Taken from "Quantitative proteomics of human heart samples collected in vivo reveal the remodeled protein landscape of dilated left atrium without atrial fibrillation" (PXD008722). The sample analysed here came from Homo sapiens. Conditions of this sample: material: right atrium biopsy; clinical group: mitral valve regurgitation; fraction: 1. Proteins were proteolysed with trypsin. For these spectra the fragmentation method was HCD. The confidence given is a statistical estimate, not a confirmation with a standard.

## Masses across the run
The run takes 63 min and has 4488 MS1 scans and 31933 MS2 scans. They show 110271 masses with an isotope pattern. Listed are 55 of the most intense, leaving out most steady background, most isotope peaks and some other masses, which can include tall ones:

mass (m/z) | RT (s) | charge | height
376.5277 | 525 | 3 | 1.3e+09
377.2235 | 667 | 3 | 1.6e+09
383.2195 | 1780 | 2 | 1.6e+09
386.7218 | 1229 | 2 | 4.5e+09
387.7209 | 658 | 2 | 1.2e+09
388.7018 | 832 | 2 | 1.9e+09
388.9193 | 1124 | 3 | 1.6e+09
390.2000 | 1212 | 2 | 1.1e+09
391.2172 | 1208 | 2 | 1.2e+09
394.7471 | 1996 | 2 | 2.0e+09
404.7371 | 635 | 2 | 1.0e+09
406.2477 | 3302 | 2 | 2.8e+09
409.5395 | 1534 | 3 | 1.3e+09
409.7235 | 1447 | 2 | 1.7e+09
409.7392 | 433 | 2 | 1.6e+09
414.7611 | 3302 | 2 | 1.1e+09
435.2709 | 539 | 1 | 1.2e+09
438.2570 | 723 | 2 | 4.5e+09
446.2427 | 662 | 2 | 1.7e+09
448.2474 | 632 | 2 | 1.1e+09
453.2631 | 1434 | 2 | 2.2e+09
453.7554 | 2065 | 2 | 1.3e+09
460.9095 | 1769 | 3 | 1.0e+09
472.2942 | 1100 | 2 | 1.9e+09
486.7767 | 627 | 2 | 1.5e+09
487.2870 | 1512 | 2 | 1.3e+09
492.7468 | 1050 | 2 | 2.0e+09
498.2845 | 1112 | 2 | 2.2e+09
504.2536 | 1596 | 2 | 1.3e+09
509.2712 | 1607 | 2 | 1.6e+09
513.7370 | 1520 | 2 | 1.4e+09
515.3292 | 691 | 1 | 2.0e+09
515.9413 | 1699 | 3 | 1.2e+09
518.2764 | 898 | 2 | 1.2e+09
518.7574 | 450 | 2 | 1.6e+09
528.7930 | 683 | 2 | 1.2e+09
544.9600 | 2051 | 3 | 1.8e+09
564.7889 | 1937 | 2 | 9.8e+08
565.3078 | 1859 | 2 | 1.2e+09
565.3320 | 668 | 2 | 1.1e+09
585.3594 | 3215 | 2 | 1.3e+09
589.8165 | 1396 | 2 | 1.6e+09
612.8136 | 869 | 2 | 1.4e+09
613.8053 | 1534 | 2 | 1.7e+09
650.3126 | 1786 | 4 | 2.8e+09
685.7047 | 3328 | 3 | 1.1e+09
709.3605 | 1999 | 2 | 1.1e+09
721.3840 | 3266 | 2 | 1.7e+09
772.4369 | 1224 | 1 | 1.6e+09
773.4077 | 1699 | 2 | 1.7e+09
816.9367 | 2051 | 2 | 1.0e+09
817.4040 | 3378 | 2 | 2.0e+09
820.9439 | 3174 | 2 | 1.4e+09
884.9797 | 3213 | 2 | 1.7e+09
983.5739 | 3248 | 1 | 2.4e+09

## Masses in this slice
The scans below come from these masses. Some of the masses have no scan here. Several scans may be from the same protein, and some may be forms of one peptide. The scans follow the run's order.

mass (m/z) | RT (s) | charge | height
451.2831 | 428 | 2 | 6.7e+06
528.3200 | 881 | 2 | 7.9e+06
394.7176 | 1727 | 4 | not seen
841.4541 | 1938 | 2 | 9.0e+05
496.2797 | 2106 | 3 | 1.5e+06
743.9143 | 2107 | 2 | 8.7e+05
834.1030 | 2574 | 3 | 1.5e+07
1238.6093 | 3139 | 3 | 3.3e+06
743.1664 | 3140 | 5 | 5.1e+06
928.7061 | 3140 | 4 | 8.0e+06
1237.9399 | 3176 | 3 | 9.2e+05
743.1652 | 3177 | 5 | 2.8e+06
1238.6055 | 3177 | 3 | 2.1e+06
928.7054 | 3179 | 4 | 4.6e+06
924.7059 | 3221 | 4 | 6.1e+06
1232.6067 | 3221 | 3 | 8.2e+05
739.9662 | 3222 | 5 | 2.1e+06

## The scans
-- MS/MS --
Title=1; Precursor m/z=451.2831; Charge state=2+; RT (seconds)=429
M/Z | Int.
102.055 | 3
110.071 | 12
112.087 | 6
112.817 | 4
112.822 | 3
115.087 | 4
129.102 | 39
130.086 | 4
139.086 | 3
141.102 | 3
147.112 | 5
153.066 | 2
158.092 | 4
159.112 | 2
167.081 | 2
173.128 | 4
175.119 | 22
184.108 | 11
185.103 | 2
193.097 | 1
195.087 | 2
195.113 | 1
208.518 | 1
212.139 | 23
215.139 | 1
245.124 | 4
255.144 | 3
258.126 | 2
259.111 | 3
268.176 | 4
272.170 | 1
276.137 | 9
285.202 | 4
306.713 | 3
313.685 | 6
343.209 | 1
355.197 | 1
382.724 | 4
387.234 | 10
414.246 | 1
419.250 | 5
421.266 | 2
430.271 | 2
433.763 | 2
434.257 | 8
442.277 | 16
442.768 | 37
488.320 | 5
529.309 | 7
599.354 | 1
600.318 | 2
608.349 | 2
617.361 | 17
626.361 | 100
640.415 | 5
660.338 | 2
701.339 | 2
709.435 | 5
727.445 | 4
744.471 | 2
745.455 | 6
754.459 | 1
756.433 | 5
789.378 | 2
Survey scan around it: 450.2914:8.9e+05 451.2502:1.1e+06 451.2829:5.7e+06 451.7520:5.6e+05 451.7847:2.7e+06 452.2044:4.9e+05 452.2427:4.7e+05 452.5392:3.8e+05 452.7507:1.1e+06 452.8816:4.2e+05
Candidates:
1. KRELISR [0.99]
Marked peaks: [(175.119, "y1"), (488.320, "y4"), (617.361, "y5"), (387.234, "y6(2+)"), (285.202, "b2"), (414.246, "b3"), (640.415, "b5"), (727.445, "b6"), (158.092, "y1-17"), (245.124, "y2-17"), (599.354, "y5-18"), (756.433, "y6-17"), (268.176, "b2-17"), (709.435, "b6-18"), (442.277, "precursor-18(2+)"), (442.768, "precursor-17(2+)"), (102.055, "imm E"), (112.087, "imm R-17")]

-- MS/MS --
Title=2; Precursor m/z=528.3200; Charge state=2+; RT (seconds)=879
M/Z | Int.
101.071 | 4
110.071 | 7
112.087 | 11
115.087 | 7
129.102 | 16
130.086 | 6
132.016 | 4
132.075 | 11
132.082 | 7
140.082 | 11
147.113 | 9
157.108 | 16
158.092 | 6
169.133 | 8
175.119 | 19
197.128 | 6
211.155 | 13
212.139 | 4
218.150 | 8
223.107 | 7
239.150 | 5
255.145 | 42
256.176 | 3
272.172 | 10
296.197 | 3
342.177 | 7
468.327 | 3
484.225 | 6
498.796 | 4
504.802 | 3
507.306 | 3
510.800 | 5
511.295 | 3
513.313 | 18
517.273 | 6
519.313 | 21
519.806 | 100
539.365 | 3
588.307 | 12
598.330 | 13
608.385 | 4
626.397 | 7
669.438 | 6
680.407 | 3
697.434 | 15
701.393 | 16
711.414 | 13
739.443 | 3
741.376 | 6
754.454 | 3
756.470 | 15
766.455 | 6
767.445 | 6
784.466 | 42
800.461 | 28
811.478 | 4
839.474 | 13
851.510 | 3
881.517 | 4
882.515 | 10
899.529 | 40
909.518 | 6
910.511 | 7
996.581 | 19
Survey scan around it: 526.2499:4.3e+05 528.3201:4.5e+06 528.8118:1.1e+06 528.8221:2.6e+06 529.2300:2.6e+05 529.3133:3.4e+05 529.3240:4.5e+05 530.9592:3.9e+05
Candidates:
1. RVVLASASPR [0.99]
Marked peaks: [(175.119, "y1"), (272.172, "y2"), (517.273, "y5"), (588.307, "y6"), (701.393, "y7"), (800.461, "y8"), (899.529, "y9"), (256.176, "b2"), (468.327, "b4"), (539.365, "b5"), (626.397, "b6"), (697.434, "b7"), (784.466, "b8"), (881.517, "b9"), (157.108, "y1-18"), (158.092, "y1-17"), (255.145, "y2-17"), (342.177, "y3-17"), (239.150, "b2-17"), (608.385, "b6-18"), (680.407, "b7-17"), (766.455, "b8-18"), (767.445, "b8-17"), (669.438, "a7"), (756.470, "a8"), (519.313, "precursor-18(2+)"), (519.806, "precursor-17(2+)"), (112.087, "imm R-17")]

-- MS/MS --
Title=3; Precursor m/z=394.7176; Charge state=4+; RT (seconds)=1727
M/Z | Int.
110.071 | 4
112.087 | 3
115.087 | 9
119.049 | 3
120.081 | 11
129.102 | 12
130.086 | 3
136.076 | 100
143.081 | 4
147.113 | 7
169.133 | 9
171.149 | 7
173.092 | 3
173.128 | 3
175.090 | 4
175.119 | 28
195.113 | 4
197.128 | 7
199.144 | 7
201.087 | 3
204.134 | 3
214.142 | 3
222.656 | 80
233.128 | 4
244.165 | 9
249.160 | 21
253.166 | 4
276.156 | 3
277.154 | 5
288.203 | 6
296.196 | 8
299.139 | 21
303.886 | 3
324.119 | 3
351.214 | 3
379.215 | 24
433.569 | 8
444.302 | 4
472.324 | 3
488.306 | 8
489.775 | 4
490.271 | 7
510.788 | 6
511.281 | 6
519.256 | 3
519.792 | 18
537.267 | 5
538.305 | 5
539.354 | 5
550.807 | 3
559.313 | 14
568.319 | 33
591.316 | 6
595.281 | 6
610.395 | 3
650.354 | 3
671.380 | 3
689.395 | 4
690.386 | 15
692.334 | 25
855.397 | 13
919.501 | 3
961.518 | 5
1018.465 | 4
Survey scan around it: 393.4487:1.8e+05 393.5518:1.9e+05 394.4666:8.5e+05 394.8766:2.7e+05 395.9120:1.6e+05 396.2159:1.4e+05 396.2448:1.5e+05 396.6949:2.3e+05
Candidates:
1. LYYPPRPEDLRR at M+1 [0.75]
Marked peaks: [(175.119, "y1"), (444.302, "y3"), (222.656, "y3(2+)"), (519.792, "y8(2+)"), (568.319, "y9(2+)"), (379.215, "y9(3+)"), (433.569, "y10(3+)"), (277.154, "b2"), (537.267, "b4"), (214.142, "y3-17(2+)"), (510.788, "y8-18(2+)"), (511.281, "y8-17(2+)"), (559.313, "y9-18(2+)"), (519.256, "b4-18"), (249.160, "a2"), (195.113, "int(PP)"), (351.214, "int(PPR)"), (595.281, "int(PRPED)"), (692.334, "int(PPRPED)"), (112.087, "imm R-17"), (136.076, "imm Y")]

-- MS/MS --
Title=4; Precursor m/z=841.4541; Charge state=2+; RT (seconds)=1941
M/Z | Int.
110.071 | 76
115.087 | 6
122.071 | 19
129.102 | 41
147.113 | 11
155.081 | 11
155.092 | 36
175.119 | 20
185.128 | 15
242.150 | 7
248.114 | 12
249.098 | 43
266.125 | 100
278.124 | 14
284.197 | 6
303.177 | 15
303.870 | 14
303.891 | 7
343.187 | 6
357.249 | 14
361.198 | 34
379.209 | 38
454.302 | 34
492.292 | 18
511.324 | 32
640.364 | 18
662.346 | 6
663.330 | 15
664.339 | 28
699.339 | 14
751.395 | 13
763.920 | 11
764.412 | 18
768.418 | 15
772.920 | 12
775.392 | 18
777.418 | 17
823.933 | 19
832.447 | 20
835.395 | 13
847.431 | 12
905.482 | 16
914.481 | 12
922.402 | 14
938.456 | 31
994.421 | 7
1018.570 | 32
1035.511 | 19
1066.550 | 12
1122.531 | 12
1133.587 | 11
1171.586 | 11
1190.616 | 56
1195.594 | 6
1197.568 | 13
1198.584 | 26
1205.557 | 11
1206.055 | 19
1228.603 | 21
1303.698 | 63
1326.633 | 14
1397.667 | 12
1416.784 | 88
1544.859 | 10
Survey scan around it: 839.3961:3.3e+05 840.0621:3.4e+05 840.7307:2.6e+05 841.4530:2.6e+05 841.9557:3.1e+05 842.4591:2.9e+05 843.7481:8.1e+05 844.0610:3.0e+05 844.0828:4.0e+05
Candidates:
1. HQLLGDLHQEGPPLK [0.99]
Marked peaks: [(147.113, "y1"), (357.249, "y3"), (454.302, "y4"), (511.324, "y5"), (640.364, "y6"), (768.418, "y7"), (905.482, "y8"), (1018.570, "y9"), (1133.587, "y10"), (1190.616, "y11"), (1303.698, "y12"), (1416.784, "y13"), (772.920, "y14(2+)"), (266.125, "b2"), (379.209, "b3"), (492.292, "b4"), (664.339, "b6"), (777.418, "b7"), (914.481, "b8"), (1171.586, "b10"), (1228.603, "b11"), (663.330, "b12(2+)"), (129.102, "y1-18"), (751.395, "y7-17"), (763.920, "y14-18(2+)"), (764.412, "y14-17(2+)"), (248.114, "b2-18"), (249.098, "b2-17"), (361.198, "b3-18"), (832.447, "precursor-18(2+)"), (155.081, "int(GP)"), (242.150, "int(QL)"), (284.197, "int(LLG)"), (110.071, "imm H")]

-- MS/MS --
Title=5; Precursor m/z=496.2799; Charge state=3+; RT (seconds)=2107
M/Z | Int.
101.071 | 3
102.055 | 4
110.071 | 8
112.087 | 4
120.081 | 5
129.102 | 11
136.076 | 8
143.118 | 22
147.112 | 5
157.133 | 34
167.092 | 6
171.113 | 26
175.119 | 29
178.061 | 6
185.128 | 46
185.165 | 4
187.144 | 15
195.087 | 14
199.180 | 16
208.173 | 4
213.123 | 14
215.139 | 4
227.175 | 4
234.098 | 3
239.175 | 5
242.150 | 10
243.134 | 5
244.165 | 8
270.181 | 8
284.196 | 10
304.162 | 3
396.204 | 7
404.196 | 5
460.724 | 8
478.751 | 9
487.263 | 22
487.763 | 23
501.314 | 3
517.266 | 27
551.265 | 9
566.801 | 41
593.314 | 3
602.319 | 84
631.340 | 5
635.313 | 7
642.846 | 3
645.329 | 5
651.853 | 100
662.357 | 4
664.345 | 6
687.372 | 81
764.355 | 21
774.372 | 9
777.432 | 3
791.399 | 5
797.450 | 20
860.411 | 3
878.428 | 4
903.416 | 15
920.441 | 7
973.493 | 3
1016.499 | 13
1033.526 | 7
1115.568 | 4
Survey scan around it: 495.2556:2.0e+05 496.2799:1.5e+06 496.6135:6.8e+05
Candidates:
1. IAVAVLEETTRER [0.99]
Marked peaks: [(175.119, "y1"), (304.162, "y2"), (662.357, "y5"), (791.399, "y6"), (396.204, "y6(2+)"), (920.441, "y7"), (460.724, "y7(2+)"), (1033.526, "y8"), (517.266, "y8(2+)"), (566.801, "y9(2+)"), (602.319, "y10(2+)"), (651.853, "y11(2+)"), (687.372, "y12(2+)"), (185.128, "b2"), (284.196, "b3"), (645.329, "y5-17"), (774.372, "y6-17"), (903.416, "y7-17"), (1016.499, "y8-17"), (1115.568, "y9-17"), (593.314, "y10-18(2+)"), (642.846, "y11-18(2+)"), (157.133, "a2"), (143.118, "int(AV-28)"), (171.113, "int(AV)"), (215.139, "int(LE-28)"), (242.150, "int(AVA)"), (243.134, "int(LE)"), (270.181, "int(VAV)"), (102.055, "imm E"), (112.087, "imm R-17")]

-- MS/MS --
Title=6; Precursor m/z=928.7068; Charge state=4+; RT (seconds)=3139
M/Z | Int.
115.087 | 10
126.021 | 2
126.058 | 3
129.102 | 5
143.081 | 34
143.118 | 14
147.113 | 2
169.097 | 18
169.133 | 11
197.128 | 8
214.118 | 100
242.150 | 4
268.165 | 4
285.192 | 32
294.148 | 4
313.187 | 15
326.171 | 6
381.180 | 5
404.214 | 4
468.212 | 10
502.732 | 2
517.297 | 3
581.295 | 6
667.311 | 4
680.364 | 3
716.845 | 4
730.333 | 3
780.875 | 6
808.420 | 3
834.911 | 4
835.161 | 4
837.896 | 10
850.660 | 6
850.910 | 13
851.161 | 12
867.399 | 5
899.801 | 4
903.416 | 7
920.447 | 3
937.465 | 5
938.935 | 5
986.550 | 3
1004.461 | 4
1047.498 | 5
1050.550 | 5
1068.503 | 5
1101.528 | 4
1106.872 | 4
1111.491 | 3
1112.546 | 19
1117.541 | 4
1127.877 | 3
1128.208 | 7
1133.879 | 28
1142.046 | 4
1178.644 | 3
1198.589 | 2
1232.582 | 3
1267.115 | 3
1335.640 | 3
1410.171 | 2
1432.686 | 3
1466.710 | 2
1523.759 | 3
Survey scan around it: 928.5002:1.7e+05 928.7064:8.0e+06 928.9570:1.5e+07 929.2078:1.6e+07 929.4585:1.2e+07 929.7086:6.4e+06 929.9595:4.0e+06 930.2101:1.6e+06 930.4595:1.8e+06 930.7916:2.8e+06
Candidates:
1. AAAVPVEFQEHHLSEVQNMASEEKLEQVLSSM[+15.9949]K [0.99]
Marked peaks: [(147.113, "y1"), (294.148, "y2"), (381.180, "y3"), (468.212, "y4"), (581.295, "y5"), (680.364, "y6"), (808.420, "y7"), (937.465, "y8"), (1050.550, "y9"), (1178.644, "y10"), (1523.759, "y13"), (920.447, "y16(2+)"), (1142.046, "y20(2+)"), (1198.589, "y21(2+)"), (1267.115, "y22(2+)"), (1335.640, "y23(2+)"), (1068.503, "y27(3+)"), (1101.528, "y28(3+)"), (1133.879, "y29(3+)"), (143.081, "b2"), (214.118, "b3"), (313.187, "b4"), (129.102, "y1-18"), (404.214, "y4-64"), (517.297, "y5-64"), (986.550, "y9-64"), (115.087, "a2"), (285.192, "a4"), (169.133, "int(VP-28)"), (197.128, "int(VP)"), (242.150, "int(AAV)"), (268.165, "int(AVP)"), (326.171, "int(PVE)")]

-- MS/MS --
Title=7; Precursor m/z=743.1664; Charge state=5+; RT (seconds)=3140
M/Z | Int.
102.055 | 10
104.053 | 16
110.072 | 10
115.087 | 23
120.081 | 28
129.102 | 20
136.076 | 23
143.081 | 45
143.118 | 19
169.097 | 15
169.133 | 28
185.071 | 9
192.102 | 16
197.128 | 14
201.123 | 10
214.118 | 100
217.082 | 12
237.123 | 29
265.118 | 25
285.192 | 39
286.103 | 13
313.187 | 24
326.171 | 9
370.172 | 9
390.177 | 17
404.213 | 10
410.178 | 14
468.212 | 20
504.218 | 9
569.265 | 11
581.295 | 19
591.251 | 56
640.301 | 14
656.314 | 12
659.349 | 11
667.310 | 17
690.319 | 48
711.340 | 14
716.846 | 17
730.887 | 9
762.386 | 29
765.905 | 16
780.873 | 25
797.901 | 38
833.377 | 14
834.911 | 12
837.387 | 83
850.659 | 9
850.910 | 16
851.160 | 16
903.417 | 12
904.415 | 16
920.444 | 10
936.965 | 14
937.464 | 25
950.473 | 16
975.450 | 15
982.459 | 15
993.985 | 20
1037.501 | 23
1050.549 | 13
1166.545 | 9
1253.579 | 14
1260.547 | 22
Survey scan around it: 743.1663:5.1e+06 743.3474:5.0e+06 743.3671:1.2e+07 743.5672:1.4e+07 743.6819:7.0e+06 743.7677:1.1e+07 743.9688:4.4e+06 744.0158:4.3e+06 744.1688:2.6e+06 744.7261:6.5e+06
Same neutral mass as scan 6, in a different charge state and at about the same time. Shared peaks include scan 6's b2, b3, b4, y4, y5, y8, y9 and y16(2+).
Candidates:
1. AAAVPVEFQEHHLSEVQNMASEEKLEQVLSSM[+15.9949]K [0.90]
Marked peaks: [(468.212, "y4"), (581.295, "y5"), (937.464, "y8"), (1050.549, "y9"), (762.386, "y13(2+)"), (797.901, "y14(2+)"), (920.444, "y16(2+)"), (143.081, "b2"), (214.118, "b3"), (313.187, "b4"), (936.965, "b17(2+)"), (993.985, "b18(2+)"), (129.102, "y1-18"), (404.213, "y4-64"), (765.905, "y14-64(2+)"), (115.087, "a2"), (285.192, "a4"), (326.171, "int(PVE)"), (102.055, "imm E"), (104.053, "imm M"), (110.072, "imm H"), (120.081, "imm F")]
Looks chimeric with: YTPSGQAGAAASESLFVSNHAY (3+, m/z 743.35): b2 265.118, y3 390.177, y4 504.218, y5 591.251, y6 690.319, b9 833.377, y7 837.387, b10 904.415, y8 950.473, b11 975.450, y9 1037.501, y10 1166.545, y11 1253.579

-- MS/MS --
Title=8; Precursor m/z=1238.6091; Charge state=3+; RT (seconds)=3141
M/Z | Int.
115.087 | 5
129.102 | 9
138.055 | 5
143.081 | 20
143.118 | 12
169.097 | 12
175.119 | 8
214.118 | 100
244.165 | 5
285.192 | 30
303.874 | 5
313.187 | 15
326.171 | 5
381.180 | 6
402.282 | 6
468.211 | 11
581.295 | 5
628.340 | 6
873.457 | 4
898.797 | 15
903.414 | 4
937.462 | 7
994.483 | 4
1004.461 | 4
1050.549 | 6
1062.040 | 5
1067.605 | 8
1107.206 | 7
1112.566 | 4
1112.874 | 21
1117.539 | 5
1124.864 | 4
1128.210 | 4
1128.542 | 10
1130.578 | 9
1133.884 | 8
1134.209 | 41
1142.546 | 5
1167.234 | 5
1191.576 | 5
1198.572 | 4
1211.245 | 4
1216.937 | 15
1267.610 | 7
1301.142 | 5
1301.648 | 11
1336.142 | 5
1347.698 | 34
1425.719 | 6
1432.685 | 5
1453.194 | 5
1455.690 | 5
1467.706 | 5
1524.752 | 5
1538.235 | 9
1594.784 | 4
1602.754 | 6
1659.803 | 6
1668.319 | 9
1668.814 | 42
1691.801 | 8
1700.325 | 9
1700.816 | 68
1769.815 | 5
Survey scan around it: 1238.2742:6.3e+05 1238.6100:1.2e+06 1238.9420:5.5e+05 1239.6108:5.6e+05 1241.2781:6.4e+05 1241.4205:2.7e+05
Candidates:
1. AAAVPVEFQEHHLSEVQN[+0.9840]MASEEKLEQVLSSM[+15.9949]K at M+1 [0.70]
2. AAAVPVEFQEHHLSEVQ[+0.9840]NMASEEKLEQVLSSM[+15.9949]K at M+1 [0.15]
Marked peaks for the first candidate: [(381.180, "y3"), (468.211, "y4"), (581.295, "y5"), (937.462, "y8"), (1050.549, "y9"), (1594.784, "y14"), (1142.546, "y20(2+)"), (1267.610, "y22(2+)"), (1336.142, "y23(2+)"), (1538.235, "y26(2+)"), (1602.754, "y27(2+)"), (1700.816, "y29(2+)"), (1167.234, "y30(3+)"), (143.081, "b2"), (214.118, "b3"), (313.187, "b4"), (994.483, "b18(2+)"), (1453.194, "b26(2+)"), (129.102, "y1-18"), (1455.690, "y25-18(2+)"), (1668.814, "y29-64(2+)"), (1691.801, "y29-18(2+)"), (115.087, "a2"), (285.192, "a4"), (1216.937, "precursor-64(3+)"), (326.171, "int(PVE)")]

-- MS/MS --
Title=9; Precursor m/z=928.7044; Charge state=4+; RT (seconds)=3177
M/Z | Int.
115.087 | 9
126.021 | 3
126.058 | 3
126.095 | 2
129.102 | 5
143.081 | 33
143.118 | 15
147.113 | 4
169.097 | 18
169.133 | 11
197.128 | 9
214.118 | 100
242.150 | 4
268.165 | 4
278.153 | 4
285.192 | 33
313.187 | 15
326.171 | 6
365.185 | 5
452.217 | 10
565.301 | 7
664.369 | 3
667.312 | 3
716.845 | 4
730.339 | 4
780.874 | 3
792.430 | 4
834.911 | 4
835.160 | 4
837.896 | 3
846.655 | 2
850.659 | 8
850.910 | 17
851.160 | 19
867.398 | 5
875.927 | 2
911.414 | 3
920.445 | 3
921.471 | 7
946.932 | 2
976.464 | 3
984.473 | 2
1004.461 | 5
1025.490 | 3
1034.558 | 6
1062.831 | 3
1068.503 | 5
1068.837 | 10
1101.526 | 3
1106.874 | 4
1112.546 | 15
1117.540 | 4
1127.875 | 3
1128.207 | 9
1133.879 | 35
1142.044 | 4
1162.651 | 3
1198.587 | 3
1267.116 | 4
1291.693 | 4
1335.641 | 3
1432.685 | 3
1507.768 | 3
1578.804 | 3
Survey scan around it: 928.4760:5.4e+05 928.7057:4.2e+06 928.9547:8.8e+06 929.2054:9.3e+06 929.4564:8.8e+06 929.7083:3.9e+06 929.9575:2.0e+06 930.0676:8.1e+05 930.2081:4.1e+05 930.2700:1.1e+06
Same neutral mass as scan 7, in a different charge state. A modification may sit on another residue here, which would move the fragments between the two sites. Shared peaks include that scan's b2, b3, b4 and y16(2+).
Candidates:
1. AAAVPVEFQEHHLSEVQNM[+15.9949]ASEEKLEQVLSSMK [0.99]
Marked peaks: [(147.113, "y1"), (278.153, "y2"), (365.185, "y3"), (452.217, "y4"), (565.301, "y5"), (664.369, "y6"), (792.430, "y7"), (921.471, "y8"), (1034.558, "y9"), (1162.651, "y10"), (1291.693, "y11"), (1507.768, "y13"), (1578.804, "y14"), (920.445, "y16(2+)"), (984.473, "y17(2+)"), (1142.044, "y20(2+)"), (1198.587, "y21(2+)"), (1267.116, "y22(2+)"), (1335.641, "y23(2+)"), (976.464, "y25(3+)"), (1025.490, "y26(3+)"), (1068.503, "y27(3+)"), (1101.526, "y28(3+)"), (1133.879, "y29(3+)"), (143.081, "b2"), (214.118, "b3"), (313.187, "b4"), (129.102, "y1-18"), (115.087, "a2"), (285.192, "a4"), (169.133, "int(VP-28)"), (197.128, "int(VP)"), (242.150, "int(AAV)"), (268.165, "int(AVP)"), (326.171, "int(PVE)"), (730.339, "int(PVEFQE)"), (1068.837, "y27(3+) iso1")]

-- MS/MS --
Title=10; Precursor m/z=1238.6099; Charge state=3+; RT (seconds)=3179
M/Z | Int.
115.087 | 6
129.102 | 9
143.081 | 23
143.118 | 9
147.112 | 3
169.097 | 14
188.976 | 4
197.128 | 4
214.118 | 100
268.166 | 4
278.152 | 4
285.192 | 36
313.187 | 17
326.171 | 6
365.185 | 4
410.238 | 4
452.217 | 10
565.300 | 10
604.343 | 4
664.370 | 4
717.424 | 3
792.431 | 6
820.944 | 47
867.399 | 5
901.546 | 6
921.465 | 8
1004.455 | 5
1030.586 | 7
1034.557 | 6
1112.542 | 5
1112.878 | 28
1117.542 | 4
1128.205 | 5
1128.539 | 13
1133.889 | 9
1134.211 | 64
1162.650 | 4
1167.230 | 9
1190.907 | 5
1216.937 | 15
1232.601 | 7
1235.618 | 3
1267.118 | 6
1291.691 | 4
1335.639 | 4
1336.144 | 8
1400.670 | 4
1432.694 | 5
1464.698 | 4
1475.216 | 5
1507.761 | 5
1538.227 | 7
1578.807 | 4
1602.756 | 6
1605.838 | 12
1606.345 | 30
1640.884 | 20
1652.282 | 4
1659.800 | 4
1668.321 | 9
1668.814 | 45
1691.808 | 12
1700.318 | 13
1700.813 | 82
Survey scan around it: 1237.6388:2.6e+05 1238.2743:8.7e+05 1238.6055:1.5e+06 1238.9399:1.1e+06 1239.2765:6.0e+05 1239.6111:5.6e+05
Candidates:
1. AAAVPVEFQEHHLSEVQN[+0.9840]M[+15.9949]ASEEKLEQVLSSMK at M+1 [0.30]
2. AAAVPVEFQ[+0.9840]EHHLSEVQNM[+15.9949]ASEEKLEQVLSSMK at M+1 [0.30]
3. AAAVPVEFQEHHLSEVQNM[+15.9949]ASEEKLEQVLSSMK at M+2 [0.15]
4. AAAVPVEFQEHHLSEVQ[+0.9840]NM[+15.9949]ASEEKLEQVLSSMK at M+1 [0.10]
The 1 Da shift has two readings: isotope or deamidation.
Marked peaks for the first candidate: [(147.112, "y1"), (278.152, "y2"), (365.185, "y3"), (452.217, "y4"), (565.300, "y5"), (664.370, "y6"), (792.431, "y7"), (921.465, "y8"), (1034.557, "y9"), (1162.650, "y10"), (1291.691, "y11"), (1507.761, "y13"), (1578.807, "y14"), (1336.144, "y23(2+)"), (1400.670, "y24(2+)"), (1464.698, "y25(2+)"), (1538.227, "y26(2+)"), (1602.756, "y27(2+)"), (1652.282, "y28(2+)"), (1700.813, "y29(2+)"), (1167.230, "y30(3+)"), (1190.907, "y31(3+)"), (143.081, "b2"), (214.118, "b3"), (313.187, "b4"), (410.238, "b5"), (129.102, "y1-18"), (1432.694, "y25-64(2+)"), (1668.814, "y29-64(2+)"), (1691.808, "y29-18(2+)"), (115.087, "a2"), (285.192, "a4"), (1216.937, "precursor-64(3+)"), (1232.601, "precursor-17(3+)"), (197.128, "int(VP)"), (268.166, "int(AVP)"), (326.171, "int(PVE)")]

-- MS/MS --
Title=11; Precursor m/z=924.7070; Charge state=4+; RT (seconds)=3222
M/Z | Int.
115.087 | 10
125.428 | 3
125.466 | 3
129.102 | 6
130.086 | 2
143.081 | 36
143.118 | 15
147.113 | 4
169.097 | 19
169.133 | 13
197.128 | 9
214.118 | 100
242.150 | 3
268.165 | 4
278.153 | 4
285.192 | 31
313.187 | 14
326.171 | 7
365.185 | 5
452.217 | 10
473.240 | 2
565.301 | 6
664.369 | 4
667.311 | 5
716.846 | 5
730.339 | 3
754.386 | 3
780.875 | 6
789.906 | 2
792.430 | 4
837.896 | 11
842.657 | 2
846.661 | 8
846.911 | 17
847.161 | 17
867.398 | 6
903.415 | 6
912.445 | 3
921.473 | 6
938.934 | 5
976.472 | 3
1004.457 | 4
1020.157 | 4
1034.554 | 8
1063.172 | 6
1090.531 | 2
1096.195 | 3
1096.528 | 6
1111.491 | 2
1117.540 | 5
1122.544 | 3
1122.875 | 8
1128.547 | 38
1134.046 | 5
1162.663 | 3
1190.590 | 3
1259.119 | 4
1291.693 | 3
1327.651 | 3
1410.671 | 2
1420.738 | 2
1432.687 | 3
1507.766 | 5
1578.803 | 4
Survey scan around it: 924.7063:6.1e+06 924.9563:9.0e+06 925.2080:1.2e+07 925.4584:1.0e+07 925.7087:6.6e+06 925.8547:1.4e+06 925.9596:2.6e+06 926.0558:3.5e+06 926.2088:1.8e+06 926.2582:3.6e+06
Compared with scan 9, the neutral mass is about 15.99 Da lighter. Recurring here: scan 9's y5, y6, y7, y8, y9, y11, y13 and y14. Shifted by that mass, divided by the ion's charge: scan 9's y16(2+) to 912.445, y17(2+) to 976.472, y20(2+) to 1134.046, y21(2+) to 1190.590, y22(2+) to 1259.119.
Candidates:
1. AAAVPVEFQEHHLSEVQNMASEEKLEQVLSSMK [0.99]
Marked peaks: [(147.113, "y1"), (278.153, "y2"), (365.185, "y3"), (452.217, "y4"), (565.301, "y5"), (664.369, "y6"), (792.430, "y7"), (921.473, "y8"), (1034.554, "y9"), (1291.693, "y11"), (1420.738, "y12"), (1507.766, "y13"), (754.386, "y13(2+)"), (1578.803, "y14"), (789.906, "y14(2+)"), (912.445, "y16(2+)"), (976.472, "y17(2+)"), (1090.531, "y19(2+)"), (1134.046, "y20(2+)"), (1190.590, "y21(2+)"), (1259.119, "y22(2+)"), (1327.651, "y23(2+)"), (1020.157, "y26(3+)"), (1063.172, "y27(3+)"), (1096.195, "y28(3+)"), (1128.547, "y29(3+)"), (143.081, "b2"), (214.118, "b3"), (313.187, "b4"), (129.102, "y1-18"), (130.086, "y1-17"), (846.911, "y15-17(2+)"), (115.087, "a2"), (285.192, "a4"), (169.133, "int(VP-28)"), (197.128, "int(VP)"), (242.150, "int(AAV)"), (268.165, "int(AVP)"), (326.171, "int(PVE)"), (473.240, "int(PVEF)"), (730.339, "int(PVEFQE)"), (1096.528, "y28(3+) iso1")]

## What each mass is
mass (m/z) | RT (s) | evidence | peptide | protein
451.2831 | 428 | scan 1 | KRELISR | EHD4
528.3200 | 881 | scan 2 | RVVLASASPR | ASMTL
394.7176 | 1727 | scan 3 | LYYPPRPEDLRR at M+1 (uncertain) | ASMTL, if the peptide is right
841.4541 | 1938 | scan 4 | HQLLGDLHQEGPPLK | MAPT
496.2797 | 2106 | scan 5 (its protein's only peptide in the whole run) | IAVAVLEETTRER | RGPD3 (or a close relative) (rests on one peptide)
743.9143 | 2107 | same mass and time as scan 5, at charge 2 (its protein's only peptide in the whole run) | IAVAVLEETTRER | RGPD3 (or a close relative) (rests on one peptide)
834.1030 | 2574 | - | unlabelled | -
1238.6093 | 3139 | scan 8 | AAAVPVEFQEHHLSEVQN[+0.9840]MASEEKLEQVLSSM[+15.9949]K at M+1 (uncertain) | IDH3B
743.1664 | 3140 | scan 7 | AAAVPVEFQEHHLSEVQNMASEEKLEQVLSSM[+15.9949]K | IDH3B
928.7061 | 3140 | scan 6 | AAAVPVEFQEHHLSEVQNMASEEKLEQVLSSM[+15.9949]K | IDH3B
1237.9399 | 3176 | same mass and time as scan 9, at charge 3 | AAAVPVEFQEHHLSEVQNM[+15.9949]ASEEKLEQVLSSMK | IDH3B
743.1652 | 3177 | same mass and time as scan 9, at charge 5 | AAAVPVEFQEHHLSEVQNM[+15.9949]ASEEKLEQVLSSMK | IDH3B
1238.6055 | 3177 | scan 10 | AAAVPVEFQEHHLSEVQN[+0.9840]M[+15.9949]ASEEKLEQVLSSMK at M+1 (uncertain) | IDH3B
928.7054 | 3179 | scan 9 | AAAVPVEFQEHHLSEVQNM[+15.9949]ASEEKLEQVLSSMK | IDH3B
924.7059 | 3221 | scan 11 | AAAVPVEFQEHHLSEVQNMASEEKLEQVLSSMK | IDH3B
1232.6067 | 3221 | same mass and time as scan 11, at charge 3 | AAAVPVEFQEHHLSEVQNMASEEKLEQVLSSMK | IDH3B
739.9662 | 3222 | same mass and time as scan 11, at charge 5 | AAAVPVEFQEHHLSEVQNMASEEKLEQVLSSMK | IDH3B